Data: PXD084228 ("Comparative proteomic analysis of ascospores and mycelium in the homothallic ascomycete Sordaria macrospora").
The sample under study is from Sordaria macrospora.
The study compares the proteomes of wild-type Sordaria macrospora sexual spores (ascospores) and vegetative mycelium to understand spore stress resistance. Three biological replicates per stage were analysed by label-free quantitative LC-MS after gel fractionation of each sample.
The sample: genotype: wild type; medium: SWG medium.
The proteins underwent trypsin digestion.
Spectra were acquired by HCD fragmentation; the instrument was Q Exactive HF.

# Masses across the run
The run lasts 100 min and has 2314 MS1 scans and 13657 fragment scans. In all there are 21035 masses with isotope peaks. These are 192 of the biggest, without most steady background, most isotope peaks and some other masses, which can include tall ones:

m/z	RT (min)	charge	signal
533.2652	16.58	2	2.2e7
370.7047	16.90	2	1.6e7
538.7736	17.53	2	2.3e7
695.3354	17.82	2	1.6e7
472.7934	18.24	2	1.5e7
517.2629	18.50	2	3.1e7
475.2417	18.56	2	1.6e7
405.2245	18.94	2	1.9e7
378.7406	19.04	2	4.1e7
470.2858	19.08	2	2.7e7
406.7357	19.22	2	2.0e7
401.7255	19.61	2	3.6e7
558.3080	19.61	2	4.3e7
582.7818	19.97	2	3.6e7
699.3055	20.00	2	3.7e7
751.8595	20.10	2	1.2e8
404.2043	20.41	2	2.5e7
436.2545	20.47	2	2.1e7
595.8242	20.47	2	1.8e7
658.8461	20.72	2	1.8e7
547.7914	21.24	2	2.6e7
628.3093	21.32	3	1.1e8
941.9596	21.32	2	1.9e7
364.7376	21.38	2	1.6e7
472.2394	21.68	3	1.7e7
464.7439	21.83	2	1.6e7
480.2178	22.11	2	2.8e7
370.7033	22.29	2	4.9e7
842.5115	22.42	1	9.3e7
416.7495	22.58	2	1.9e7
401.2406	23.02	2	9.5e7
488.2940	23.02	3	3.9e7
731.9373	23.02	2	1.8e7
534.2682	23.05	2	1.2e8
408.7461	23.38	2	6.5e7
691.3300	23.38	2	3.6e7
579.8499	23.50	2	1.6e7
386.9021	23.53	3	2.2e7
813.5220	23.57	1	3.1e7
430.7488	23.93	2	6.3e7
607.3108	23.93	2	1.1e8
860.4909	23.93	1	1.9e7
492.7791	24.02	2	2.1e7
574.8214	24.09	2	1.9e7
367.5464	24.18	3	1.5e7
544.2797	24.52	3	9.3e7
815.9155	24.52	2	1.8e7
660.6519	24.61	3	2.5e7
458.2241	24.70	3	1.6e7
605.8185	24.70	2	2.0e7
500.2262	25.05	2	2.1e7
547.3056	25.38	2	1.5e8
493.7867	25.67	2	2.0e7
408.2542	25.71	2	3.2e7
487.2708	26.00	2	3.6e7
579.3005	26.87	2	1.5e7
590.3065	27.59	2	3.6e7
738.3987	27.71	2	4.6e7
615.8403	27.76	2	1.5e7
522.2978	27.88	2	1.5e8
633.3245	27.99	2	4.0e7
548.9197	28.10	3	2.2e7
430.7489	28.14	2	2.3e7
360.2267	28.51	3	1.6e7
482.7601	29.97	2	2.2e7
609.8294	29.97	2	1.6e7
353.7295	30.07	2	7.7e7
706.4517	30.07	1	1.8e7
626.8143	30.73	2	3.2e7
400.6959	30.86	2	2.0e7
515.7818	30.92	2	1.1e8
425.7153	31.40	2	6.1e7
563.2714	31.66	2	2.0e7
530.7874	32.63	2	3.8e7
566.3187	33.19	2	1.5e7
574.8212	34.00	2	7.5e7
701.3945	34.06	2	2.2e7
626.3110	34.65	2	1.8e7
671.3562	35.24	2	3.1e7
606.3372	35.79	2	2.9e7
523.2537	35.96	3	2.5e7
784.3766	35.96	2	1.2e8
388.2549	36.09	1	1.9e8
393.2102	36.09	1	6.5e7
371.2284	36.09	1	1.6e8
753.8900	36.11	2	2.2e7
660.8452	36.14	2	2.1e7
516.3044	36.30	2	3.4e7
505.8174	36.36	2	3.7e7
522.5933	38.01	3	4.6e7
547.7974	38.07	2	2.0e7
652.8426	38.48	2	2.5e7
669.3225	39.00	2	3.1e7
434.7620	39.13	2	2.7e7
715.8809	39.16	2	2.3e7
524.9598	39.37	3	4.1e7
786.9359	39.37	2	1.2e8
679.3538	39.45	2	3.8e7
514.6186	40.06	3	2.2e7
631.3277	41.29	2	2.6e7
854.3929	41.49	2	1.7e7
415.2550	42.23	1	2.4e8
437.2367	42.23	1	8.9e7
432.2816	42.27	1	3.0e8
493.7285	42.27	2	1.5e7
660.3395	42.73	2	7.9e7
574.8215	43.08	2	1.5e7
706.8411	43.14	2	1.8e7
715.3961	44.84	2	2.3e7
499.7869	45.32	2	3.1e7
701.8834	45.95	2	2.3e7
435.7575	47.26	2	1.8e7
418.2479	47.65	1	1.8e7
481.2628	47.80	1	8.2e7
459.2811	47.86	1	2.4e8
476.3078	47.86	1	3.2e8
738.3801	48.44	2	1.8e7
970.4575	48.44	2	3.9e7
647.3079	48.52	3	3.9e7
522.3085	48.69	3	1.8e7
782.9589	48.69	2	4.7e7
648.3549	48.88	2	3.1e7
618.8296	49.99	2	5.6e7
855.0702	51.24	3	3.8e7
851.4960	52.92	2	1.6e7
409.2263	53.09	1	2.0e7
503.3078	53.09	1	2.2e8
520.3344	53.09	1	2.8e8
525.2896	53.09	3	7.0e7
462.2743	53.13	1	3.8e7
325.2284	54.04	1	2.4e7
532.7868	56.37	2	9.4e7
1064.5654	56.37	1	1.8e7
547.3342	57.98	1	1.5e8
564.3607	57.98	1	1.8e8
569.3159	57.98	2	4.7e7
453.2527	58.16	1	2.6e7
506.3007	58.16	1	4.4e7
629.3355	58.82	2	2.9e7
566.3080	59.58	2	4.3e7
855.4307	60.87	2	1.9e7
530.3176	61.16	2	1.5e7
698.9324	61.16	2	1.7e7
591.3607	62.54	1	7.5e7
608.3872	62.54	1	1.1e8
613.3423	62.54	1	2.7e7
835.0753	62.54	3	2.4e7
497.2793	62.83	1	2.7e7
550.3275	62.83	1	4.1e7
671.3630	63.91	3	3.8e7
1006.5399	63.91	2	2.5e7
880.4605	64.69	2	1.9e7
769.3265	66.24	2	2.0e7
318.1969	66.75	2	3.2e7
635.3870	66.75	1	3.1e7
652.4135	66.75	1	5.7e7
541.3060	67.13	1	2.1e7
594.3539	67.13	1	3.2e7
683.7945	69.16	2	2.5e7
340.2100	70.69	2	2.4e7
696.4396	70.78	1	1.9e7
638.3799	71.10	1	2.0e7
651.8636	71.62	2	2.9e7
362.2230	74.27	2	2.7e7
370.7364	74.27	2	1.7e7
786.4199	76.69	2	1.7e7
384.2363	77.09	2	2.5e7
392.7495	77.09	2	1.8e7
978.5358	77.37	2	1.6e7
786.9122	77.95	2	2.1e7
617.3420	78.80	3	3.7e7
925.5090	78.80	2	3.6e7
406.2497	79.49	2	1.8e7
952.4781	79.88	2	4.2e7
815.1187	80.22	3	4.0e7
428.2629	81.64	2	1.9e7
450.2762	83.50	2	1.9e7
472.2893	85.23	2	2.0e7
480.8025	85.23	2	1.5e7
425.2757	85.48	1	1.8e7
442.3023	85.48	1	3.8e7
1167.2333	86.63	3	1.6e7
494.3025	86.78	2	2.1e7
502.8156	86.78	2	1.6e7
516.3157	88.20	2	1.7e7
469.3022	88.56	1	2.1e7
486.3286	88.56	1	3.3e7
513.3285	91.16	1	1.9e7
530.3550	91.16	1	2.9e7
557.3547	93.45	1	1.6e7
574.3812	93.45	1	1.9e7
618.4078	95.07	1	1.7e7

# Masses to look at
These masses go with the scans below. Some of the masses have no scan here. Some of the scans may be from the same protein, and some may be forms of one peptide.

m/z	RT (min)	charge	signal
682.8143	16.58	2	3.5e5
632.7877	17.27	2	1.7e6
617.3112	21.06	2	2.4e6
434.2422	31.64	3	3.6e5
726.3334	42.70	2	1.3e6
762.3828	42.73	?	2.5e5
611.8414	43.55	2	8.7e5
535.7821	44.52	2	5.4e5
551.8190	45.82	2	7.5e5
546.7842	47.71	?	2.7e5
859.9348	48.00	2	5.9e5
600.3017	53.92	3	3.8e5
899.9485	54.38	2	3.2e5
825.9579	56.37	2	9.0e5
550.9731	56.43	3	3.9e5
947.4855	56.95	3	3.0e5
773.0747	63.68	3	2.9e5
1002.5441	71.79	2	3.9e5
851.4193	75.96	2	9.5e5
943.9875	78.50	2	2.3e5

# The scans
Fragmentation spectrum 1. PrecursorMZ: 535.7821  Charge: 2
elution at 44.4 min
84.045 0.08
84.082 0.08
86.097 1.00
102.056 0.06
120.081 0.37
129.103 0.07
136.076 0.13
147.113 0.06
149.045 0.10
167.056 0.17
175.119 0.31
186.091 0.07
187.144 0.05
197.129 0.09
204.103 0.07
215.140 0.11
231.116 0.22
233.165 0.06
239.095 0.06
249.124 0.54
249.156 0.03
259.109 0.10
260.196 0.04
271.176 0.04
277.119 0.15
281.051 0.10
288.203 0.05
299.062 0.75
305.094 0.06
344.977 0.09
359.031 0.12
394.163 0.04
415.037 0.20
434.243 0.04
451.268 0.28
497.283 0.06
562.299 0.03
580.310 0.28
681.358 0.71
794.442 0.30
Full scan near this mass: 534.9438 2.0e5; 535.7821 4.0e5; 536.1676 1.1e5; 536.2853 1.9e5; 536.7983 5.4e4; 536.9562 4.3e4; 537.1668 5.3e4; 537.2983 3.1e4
Marked peaks:
175.119 y(1) +R
288.203 y(2) +I
451.268 y(3) +Y
580.310 y(4) +E
681.358 y(5) +T
794.442 y(6) +I
277.119 b(2) +EF
271.176 y(2)-NH3
434.243 y(3)-NH3
562.299 y(4)-H2O
259.109 b(2)-H2O
102.056 a(1)
249.124 a(2)
187.144 int IT-CO
197.129 int IT-H2O
215.140 int IT
394.163 int TEY
84.045 immonium E-H2O
86.097 immonium L/I
120.081 immonium F
136.076 immonium Y
Candidates, best first:
1. EFITEYIR [0.99]
Source protein: ethanolamine kinase (SMACR_04292, A0A8S9A210)

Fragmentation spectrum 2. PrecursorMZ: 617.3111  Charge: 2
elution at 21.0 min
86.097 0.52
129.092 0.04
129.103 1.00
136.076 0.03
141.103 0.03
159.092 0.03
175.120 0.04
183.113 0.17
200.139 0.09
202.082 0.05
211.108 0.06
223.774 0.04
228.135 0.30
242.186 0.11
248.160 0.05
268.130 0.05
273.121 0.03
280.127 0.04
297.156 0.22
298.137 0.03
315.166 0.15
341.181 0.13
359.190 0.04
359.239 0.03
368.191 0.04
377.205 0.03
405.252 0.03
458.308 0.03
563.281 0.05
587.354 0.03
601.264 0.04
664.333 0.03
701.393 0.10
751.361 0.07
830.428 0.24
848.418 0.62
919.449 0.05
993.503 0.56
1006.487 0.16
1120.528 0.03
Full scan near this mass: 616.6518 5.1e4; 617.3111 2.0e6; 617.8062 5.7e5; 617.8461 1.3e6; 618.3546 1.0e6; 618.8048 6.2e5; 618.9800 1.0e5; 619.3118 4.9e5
Marked peaks:
248.160 y(2) +TK
377.205 y(3) +E
563.281 y(4) +W
664.333 y(5) +T
751.361 y(6) +S
848.418 y(7) +P
919.449 y(8) +A
1006.487 y(9) +S
1120.528 y(10) +N
228.135 b(2) +LN
315.166 b(3) +S
129.103 y(1)-H2O
359.190 y(3)-H2O
211.108 b(2)-NH3
297.156 b(3)-H2O
298.137 b(3)-NH3
368.191 b(4)-H2O
200.139 a(2)
202.082 int NS
273.121 int NSA
601.264 int PSTWE
86.097 immonium L/I
159.092 immonium W
Candidates, best first:
1. LNSAPSTWETK [0.99]
Source protein: Leukotriene A(4) hydrolase (SMACR_06601, A0A8S9A0U2)

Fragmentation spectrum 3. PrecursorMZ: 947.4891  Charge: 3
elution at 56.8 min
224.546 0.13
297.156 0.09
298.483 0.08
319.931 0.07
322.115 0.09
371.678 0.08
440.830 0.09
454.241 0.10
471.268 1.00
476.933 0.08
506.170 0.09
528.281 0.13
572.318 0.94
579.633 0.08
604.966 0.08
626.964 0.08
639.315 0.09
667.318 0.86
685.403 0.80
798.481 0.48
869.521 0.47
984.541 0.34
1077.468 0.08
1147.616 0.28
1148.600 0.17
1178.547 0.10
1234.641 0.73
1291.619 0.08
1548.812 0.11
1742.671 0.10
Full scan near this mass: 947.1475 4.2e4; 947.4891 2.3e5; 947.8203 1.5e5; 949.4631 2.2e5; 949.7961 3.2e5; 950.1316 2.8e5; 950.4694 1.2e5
Marked peaks: -
Candidates, best first: unassigned

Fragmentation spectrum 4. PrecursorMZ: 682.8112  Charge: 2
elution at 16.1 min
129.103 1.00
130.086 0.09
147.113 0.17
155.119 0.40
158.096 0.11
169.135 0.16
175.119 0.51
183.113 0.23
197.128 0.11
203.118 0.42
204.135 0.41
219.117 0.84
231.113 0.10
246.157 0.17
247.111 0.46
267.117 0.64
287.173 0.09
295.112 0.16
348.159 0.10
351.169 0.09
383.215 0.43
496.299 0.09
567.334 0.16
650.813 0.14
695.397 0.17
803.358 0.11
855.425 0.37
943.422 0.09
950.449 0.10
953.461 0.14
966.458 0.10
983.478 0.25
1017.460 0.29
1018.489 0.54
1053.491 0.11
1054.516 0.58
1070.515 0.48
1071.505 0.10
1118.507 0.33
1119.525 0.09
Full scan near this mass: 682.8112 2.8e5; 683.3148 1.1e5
Marked peaks:
175.119 y(1) +R
246.157 y(2) +A
383.215 y(3) +H
496.299 y(4) +I
567.334 y(5) +A
695.397 y(6) +Q
855.425 y(7) +C[Carbamidomethyl]
983.478 y(8) +Q
1070.515 y(9) +S
295.112 b(2) +M[Oxidation]F
966.458 y(8)-NH3
1053.491 y(9)-NH3
231.113 b(2)-CH4SO
267.117 a(2)
650.813 precursor-CH4SO++
Candidates, best first:
1. M[Oxidation]FSQC[Carbamidomethyl]QAIHAR [0.99]
Source protein: Leukotriene A(4) hydrolase (SMACR_06601, A0A8S9A0U2)

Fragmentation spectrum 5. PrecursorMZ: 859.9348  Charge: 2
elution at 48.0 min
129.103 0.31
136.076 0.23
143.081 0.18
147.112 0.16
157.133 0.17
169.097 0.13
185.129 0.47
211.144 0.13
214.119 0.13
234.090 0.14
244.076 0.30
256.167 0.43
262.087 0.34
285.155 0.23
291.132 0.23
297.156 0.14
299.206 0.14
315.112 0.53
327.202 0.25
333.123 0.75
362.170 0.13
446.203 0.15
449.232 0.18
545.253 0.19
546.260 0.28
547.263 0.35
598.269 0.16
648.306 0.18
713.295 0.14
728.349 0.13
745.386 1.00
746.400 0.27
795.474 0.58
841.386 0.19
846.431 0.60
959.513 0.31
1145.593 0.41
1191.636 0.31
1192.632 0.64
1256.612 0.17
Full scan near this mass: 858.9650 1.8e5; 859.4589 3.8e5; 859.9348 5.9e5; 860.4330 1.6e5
Marked peaks:
147.112 y(1) +K
449.232 y(4) +TSN
745.386 y(7) +PAQ
846.431 y(8) +T
959.513 y(9) +L
1145.593 y(10) +W
262.087 b(2) +C[Carbamidomethyl]T
333.123 b(3) +A
446.203 b(4) +L
129.103 y(1)-H2O
728.349 y(7)-NH3
1256.612 y(11)-NH3
244.076 b(2)-H2O
315.112 b(3)-H2O
234.090 a(2)
157.133 int AL-CO
169.097 int PA
185.129 int AL
297.156 int PAQ
Candidates, best first:
1. C[Carbamidomethyl]TALQWLTPAQTSNK [0.99]
Source protein: Leukotriene A(4) hydrolase (SMACR_06601, A0A8S9A0U2)

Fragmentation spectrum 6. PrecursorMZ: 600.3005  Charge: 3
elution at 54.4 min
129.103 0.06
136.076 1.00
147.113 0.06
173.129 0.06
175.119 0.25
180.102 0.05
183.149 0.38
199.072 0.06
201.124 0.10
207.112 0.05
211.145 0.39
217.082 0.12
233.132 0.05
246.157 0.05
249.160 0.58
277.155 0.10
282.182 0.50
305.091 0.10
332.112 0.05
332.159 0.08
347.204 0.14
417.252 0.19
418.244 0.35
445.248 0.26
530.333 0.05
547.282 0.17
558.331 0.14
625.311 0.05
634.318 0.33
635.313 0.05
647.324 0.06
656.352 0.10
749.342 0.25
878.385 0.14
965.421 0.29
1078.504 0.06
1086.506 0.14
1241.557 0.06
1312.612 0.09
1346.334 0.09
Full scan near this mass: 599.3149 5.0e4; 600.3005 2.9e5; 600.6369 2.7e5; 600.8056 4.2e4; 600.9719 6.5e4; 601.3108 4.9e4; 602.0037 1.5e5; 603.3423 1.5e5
Marked peaks:
175.119 y(1) +R
246.157 y(2) +A
347.204 y(3) +T
418.244 y(4) +A
547.282 y(5) +E
634.318 y(6) +S
749.342 y(7) +D
878.385 y(8) +E
965.421 y(9) +S
1078.504 y(10) +L
1241.557 y(11) +Y
1312.612 y(12) +A
277.155 b(2) +YI
558.331 b(5) +PLA
249.160 a(2)
530.333 a(5)
173.129 int LS-CO
183.149 int IP-CO
199.072 int SE-H2O
201.124 int LS
211.145 int IP
217.082 int SE
282.182 int PLA
332.112 int SED
445.248 int PLAY
136.076 immonium Y
Candidates, best first:
1. YIPLAYLSEDSEATAR [0.99]
Source protein: ethanolamine kinase (SMACR_04292, A0A8S9A210)

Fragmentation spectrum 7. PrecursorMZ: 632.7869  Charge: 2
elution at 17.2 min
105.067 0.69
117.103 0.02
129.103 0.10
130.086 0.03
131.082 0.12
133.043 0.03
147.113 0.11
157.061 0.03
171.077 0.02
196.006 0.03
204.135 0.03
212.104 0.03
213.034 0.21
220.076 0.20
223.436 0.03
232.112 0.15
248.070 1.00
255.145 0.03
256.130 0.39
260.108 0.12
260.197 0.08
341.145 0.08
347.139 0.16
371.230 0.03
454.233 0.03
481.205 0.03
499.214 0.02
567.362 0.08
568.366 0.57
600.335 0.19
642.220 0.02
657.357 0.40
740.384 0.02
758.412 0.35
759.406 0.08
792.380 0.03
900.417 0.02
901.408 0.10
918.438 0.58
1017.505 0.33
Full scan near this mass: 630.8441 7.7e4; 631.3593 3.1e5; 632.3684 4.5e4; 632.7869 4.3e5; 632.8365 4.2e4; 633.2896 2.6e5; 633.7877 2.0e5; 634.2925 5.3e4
Marked peaks:
147.113 y(1) +K
260.197 y(2) +L
600.335 y(5) +PNE
657.357 y(6) +G
758.412 y(7) +T
918.438 y(8) +C[Carbamidomethyl]
1017.505 y(9) +V
248.070 b(2) +SC[Carbamidomethyl]
347.139 b(3) +V
129.103 y(1)-H2O
130.086 y(1)-NH3
371.230 y(3)-H2O
900.417 y(8)-H2O
901.408 y(8)-NH3
220.076 a(2)
212.104 int PN
232.112 int C[Carbamidomethyl]V-CO
256.130 int TGP
260.108 int C[Carbamidomethyl]V
341.145 int PNE
454.233 int PNEL
133.043 immonium C(cam)
Candidates, best first:
1. SC[Carbamidomethyl]VC[Carbamidomethyl]TGPNELK [0.99]
Source protein: Leukotriene A(4) hydrolase (SMACR_06601, A0A8S9A0U2)

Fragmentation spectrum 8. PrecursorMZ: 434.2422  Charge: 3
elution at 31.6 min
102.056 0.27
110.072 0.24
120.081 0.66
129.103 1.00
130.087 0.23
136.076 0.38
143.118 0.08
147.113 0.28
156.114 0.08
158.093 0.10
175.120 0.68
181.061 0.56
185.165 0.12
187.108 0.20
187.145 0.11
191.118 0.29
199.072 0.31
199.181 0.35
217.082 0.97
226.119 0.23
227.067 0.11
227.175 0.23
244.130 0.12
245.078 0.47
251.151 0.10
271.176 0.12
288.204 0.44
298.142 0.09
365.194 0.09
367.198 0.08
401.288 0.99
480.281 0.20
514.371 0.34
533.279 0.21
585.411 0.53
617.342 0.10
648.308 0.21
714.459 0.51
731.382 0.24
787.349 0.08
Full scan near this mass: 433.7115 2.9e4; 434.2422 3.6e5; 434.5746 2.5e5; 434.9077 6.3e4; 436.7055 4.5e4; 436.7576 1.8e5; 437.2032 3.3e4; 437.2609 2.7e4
Marked peaks:
175.120 y(1) +R
288.204 y(2) +L
401.288 y(3) +L
514.371 y(4) +I
585.411 y(5) +A
714.459 y(6) +E
245.078 b(2) +DE
787.349 b(7)
158.093 y(1)-NH3
271.176 y(2)-NH3
227.067 b(2)-H2O
217.082 a(2)
199.181 int IL-CO
227.175 int IL
244.130 int DK
102.056 immonium E
Candidates, best first:
1. DEVDKEAILLR [0.99]
Source protein: ethanolamine kinase (SMACR_04292, A0A8S9A210)

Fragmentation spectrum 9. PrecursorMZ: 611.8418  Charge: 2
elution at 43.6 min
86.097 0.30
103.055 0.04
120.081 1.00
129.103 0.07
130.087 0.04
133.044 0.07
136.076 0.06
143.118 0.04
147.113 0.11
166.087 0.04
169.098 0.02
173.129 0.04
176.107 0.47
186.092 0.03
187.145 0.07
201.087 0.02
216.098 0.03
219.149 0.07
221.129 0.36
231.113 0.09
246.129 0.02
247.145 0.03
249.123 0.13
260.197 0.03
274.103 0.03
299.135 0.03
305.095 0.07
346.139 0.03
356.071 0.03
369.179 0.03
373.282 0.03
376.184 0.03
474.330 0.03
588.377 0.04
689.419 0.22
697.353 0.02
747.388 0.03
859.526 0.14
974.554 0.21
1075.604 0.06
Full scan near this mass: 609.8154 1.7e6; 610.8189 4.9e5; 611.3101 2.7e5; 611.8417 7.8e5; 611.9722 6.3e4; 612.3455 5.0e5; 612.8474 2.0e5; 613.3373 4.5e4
Marked peaks:
147.113 y(1) +K
260.197 y(2) +L
373.282 y(3) +L
474.330 y(4) +T
588.377 y(5) +N
689.419 y(6) +T
859.526 y(8) +GI
974.554 y(9) +D
1075.604 y(10) +T
249.123 b(2) +FT
129.103 y(1)-H2O
130.087 y(1)-NH3
231.113 b(2)-H2O
346.139 b(3)-H2O
221.129 a(2)
216.098 int TN
274.103 int TDG
86.097 immonium L/I
120.081 immonium F
Candidates, best first:
1. FTDGITNTLLK [0.99]
Source protein: ethanolamine kinase (SMACR_04292, A0A8S9A210)

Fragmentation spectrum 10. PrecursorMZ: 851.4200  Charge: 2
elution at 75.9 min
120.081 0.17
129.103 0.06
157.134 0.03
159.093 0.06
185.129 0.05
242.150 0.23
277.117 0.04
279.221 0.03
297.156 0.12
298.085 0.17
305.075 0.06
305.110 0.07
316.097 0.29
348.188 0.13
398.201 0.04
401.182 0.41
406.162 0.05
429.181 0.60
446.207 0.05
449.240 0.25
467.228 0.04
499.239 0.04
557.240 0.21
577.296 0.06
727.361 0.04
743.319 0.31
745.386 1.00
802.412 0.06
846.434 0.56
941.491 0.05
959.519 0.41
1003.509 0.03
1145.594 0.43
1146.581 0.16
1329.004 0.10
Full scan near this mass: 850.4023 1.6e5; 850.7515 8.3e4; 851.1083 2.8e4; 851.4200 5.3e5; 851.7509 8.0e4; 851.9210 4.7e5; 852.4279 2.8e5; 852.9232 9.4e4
Relative to scan 5, this peptide measures about 17.03 Da lighter. The peaks in common include scan 5's y(4), y(7), y(8), y(9) and y(10). Moved by the same mass: scan 5's b(3) to 316.097, b(4) to 429.181.
Marked peaks:
348.188 y(3) +SNK
449.240 y(4) +T
577.296 y(5) +Q
745.386 y(7) +PA
846.434 y(8) +T
959.519 y(9) +L
1145.594 y(10) +W
316.097 b(3) +C[Pyro-carbamidomethyl]TA
429.181 b(4) +L
557.240 b(5) +Q
743.319 b(6) +W
129.103 y(1)-H2O
298.085 b(3)-H2O
157.134 int AL-CO
185.129 int AL
242.150 int LQ
297.156 int PAQ
398.201 int TPAQ
159.093 immonium W
Candidates, best first:
1. C[Pyro-carbamidomethyl]TALQWLTPAQTSNK [0.70]
Source protein: Leukotriene A(4) hydrolase (SMACR_06601, A0A8S9A0U2), if the peptide is right

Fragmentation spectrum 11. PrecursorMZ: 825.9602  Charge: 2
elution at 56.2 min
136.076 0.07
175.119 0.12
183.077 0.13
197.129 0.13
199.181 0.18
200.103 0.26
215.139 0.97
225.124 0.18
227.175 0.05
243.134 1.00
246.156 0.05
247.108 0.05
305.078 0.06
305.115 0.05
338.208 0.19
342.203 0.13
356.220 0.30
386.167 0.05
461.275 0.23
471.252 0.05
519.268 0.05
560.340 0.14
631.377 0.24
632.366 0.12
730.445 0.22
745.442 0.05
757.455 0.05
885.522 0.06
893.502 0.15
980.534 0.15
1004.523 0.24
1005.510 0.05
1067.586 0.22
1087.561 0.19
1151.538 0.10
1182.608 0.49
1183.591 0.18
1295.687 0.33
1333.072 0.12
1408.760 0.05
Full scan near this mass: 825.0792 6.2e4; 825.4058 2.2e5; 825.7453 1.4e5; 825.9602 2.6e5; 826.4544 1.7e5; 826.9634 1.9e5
Marked peaks:
461.275 y(4)
560.340 y(5) +V
631.377 y(6) +A
730.445 y(7) +V
893.502 y(8) +Y
980.534 y(9) +S
1067.586 y(10) +S
1182.608 y(11) +D
1295.687 y(12) +L
1408.760 y(13) +I
243.134 b(2) +EI
356.220 b(3) +I
225.124 b(2)-H2O
338.208 b(3)-H2O
215.139 a(2)
199.181 int II-CO
227.175 int II
342.203 int ILD
136.076 immonium Y
Candidates, best first:
1. EIILDSSYVAVNSIK [0.90]
Source protein: Leukotriene A(4) hydrolase (SMACR_06601, A0A8S9A0U2)

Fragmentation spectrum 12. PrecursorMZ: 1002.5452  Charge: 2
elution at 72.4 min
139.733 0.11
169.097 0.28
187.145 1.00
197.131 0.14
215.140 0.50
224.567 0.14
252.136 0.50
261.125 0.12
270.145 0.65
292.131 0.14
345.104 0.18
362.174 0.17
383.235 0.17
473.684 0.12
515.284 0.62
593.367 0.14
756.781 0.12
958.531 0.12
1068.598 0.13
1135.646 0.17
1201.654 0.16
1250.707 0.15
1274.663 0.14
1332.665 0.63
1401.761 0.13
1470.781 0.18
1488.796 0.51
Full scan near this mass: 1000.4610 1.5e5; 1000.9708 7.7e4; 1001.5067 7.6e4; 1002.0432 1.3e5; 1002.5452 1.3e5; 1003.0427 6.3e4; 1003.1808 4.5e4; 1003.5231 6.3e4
Marked peaks: -
Candidates, best first: no confident match

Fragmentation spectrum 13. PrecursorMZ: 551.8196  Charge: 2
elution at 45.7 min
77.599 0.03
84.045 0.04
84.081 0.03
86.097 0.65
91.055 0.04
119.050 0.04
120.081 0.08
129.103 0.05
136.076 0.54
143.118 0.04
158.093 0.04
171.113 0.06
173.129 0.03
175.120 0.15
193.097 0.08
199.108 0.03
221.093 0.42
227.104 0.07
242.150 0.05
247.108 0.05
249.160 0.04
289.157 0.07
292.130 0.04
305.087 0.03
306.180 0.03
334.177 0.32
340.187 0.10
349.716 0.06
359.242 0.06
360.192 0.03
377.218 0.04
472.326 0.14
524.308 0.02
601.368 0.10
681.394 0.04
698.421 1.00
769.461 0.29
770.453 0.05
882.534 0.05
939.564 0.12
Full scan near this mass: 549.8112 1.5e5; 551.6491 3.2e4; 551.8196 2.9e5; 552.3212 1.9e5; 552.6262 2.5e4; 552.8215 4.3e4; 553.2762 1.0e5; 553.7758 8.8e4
Marked peaks:
175.120 y(1) +R
359.242 y(3) +LA
472.326 y(4) +L
601.368 y(5) +E
698.421 y(6) +P
349.716 y(6)++
769.461 y(7) +A
939.564 y(9) +GL
221.093 b(2) +YG
334.177 b(3) +L
158.093 y(1)-NH3
681.394 y(6)-NH3
193.097 a(2)
306.180 a(3)
143.118 int GL-CO
171.113 int GL
199.108 int PE-CO
227.104 int PE
242.150 int GLA
340.187 int PEL
524.308 int PELLA
84.045 immonium E-H2O
86.097 immonium L/I
136.076 immonium Y
Candidates, best first:
1. YGLAPELLAR [0.99]
Source protein: ethanolamine kinase (SMACR_04292, A0A8S9A210)

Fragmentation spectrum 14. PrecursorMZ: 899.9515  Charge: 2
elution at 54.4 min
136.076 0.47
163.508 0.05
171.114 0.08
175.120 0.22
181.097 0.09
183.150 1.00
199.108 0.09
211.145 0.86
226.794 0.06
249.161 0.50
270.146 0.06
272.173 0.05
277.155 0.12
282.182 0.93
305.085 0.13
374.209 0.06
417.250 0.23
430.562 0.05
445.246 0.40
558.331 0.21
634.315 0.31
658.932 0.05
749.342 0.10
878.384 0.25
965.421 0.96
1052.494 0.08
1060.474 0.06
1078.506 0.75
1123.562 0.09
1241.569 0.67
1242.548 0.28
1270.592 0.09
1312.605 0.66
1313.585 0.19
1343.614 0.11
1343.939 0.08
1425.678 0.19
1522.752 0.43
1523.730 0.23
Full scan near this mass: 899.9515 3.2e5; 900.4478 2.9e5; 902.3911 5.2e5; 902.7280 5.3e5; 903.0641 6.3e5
Same neutral mass as scan 6, at another charge and at about the same time. Shared peaks include that scan's y(1), y(6), y(7), y(8), y(9), y(10), y(11) and y(12).
Marked peaks:
175.120 y(1) +R
634.315 y(6)
749.342 y(7) +D
878.384 y(8) +E
965.421 y(9) +S
1078.506 y(10) +L
1241.569 y(11) +Y
1312.605 y(12) +A
1425.678 y(13) +L
1522.752 y(14) +P
277.155 b(2) +YI
374.209 b(3) +P
558.331 b(5) +LA
249.161 a(2)
183.150 int IP-CO
211.145 int IP
282.182 int PLA
445.246 int PLAY
136.076 immonium Y
Candidates, best first:
1. YIPLAYLSEDSEATAR [0.99]
Source protein: ethanolamine kinase (SMACR_04292, A0A8S9A210)

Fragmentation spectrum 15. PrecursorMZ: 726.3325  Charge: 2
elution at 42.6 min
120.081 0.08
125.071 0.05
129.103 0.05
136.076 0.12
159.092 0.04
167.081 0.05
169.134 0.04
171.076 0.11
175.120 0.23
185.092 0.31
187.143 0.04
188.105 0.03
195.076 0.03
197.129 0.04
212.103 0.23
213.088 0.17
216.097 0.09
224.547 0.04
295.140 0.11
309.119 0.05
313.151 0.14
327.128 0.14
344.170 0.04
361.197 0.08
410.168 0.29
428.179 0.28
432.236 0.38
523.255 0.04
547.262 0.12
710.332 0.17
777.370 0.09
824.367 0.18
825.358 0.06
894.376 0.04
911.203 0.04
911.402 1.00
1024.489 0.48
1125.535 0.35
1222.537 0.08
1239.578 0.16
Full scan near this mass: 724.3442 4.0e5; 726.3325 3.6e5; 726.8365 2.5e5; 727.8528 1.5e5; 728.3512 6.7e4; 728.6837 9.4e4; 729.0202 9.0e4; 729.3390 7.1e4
Marked peaks:
175.120 y(1) +R
361.197 y(2) +W
432.236 y(3) +A
547.262 y(4) +D
710.332 y(5) +Y
824.367 y(6) +N
911.402 y(7) +S
1024.489 y(8) +L
1125.535 y(9) +T
1239.578 y(10) +N
213.088 b(2) +DP
327.128 b(3) +N
428.179 b(4) +T
344.170 y(2)-NH3
894.376 y(7)-NH3
1222.537 y(10)-NH3
195.076 b(2)-H2O
309.119 b(3)-H2O
410.168 b(4)-H2O
523.255 b(5)-H2O
185.092 a(2)
188.105 int NT-CO
212.103 int PN
216.097 int NT
295.140 int PNT-H2O
313.151 int PNT
136.076 immonium Y
159.092 immonium W
Candidates, best first:
1. DPNTLSNYDAWR [0.99]
Source protein: Leukotriene A(4) hydrolase (SMACR_06601, A0A8S9A0U2)

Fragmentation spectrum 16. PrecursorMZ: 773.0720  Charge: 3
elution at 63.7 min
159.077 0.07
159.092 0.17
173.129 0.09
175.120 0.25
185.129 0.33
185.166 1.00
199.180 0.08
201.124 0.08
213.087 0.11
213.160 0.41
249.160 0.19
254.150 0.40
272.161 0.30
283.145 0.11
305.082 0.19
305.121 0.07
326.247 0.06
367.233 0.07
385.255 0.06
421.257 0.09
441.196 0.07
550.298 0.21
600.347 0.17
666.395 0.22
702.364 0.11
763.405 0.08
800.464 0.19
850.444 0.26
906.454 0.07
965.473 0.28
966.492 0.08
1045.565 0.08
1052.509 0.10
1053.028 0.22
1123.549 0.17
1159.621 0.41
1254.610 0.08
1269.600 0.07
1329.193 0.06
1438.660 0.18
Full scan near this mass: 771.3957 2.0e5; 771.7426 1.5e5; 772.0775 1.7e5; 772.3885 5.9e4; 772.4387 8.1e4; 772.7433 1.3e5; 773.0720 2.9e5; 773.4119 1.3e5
Marked peaks:
175.120 y(1) +R
421.257 y(3) +FV
550.298 y(4) +E
763.405 y(6) +NV
850.444 y(7) +S
965.473 y(8) +D
1123.549 y(10) +SA
1438.660 y(12) +WE
1052.509 y(18)++
213.160 b(2) +LV
326.247 b(3) +L
185.166 a(2)
159.077 int SA
185.129 int LA
213.087 int PD
159.092 immonium W
Candidates, best first:
1. LVLAIRPDWESADSNVEFVR via the M+1 peak [0.99]
Source protein: ethanolamine kinase (SMACR_04292, A0A8S9A210)

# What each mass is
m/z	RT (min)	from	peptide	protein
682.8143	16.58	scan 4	M[Oxidation]FSQC[Carbamidomethyl]QAIHAR	Leukotriene A(4) hydrolase (A0A8S9A0U2)
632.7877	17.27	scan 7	SC[Carbamidomethyl]VC[Carbamidomethyl]TGPNELK	Leukotriene A(4) hydrolase (A0A8S9A0U2)
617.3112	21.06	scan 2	LNSAPSTWETK	Leukotriene A(4) hydrolase (A0A8S9A0U2)
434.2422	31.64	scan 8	DEVDKEAILLR	ethanolamine kinase (A0A8S9A210)
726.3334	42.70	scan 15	DPNTLSNYDAWR	Leukotriene A(4) hydrolase (A0A8S9A0U2)
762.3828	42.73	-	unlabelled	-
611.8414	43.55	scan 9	FTDGITNTLLK	ethanolamine kinase (A0A8S9A210)
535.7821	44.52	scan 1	EFITEYIR	ethanolamine kinase (A0A8S9A210)
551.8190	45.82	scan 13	YGLAPELLAR	ethanolamine kinase (A0A8S9A210)
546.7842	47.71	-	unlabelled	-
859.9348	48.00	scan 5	C[Carbamidomethyl]TALQWLTPAQTSNK	Leukotriene A(4) hydrolase (A0A8S9A0U2)
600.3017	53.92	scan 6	YIPLAYLSEDSEATAR	ethanolamine kinase (A0A8S9A210)
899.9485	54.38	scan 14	YIPLAYLSEDSEATAR	ethanolamine kinase (A0A8S9A210)
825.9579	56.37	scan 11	EIILDSSYVAVNSIK	Leukotriene A(4) hydrolase (A0A8S9A0U2)
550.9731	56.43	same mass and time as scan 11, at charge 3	EIILDSSYVAVNSIK	Leukotriene A(4) hydrolase (A0A8S9A0U2)
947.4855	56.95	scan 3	unlabelled	-
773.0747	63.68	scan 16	LVLAIRPDWESADSNVEFVR via the M+1 peak	ethanolamine kinase (A0A8S9A210)
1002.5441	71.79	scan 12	unlabelled	-
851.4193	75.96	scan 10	C[Pyro-carbamidomethyl]TALQWLTPAQTSNK (uncertain)	Leukotriene A(4) hydrolase (A0A8S9A0U2), if the peptide is right
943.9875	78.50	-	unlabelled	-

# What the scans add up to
- Scans 1, 6, 8, 9, 13, 14 and 16: 6 peptides of ethanolamine kinase (SMACR_04292, A0A8S9A210). These scans cover residues 22-37, 39-69, 80-90, 115-124 and 337-344 of its 441 residues.
- Scans 2, 4, 5, 7, 11 and 15: 6 peptides of Leukotriene A(4) hydrolase (SMACR_06601, A0A8S9A0U2). These scans cover residues 63-74, 109-134, 170-184, 189-199 and 273-283 of its 666 residues. Scan 10 may belong here too.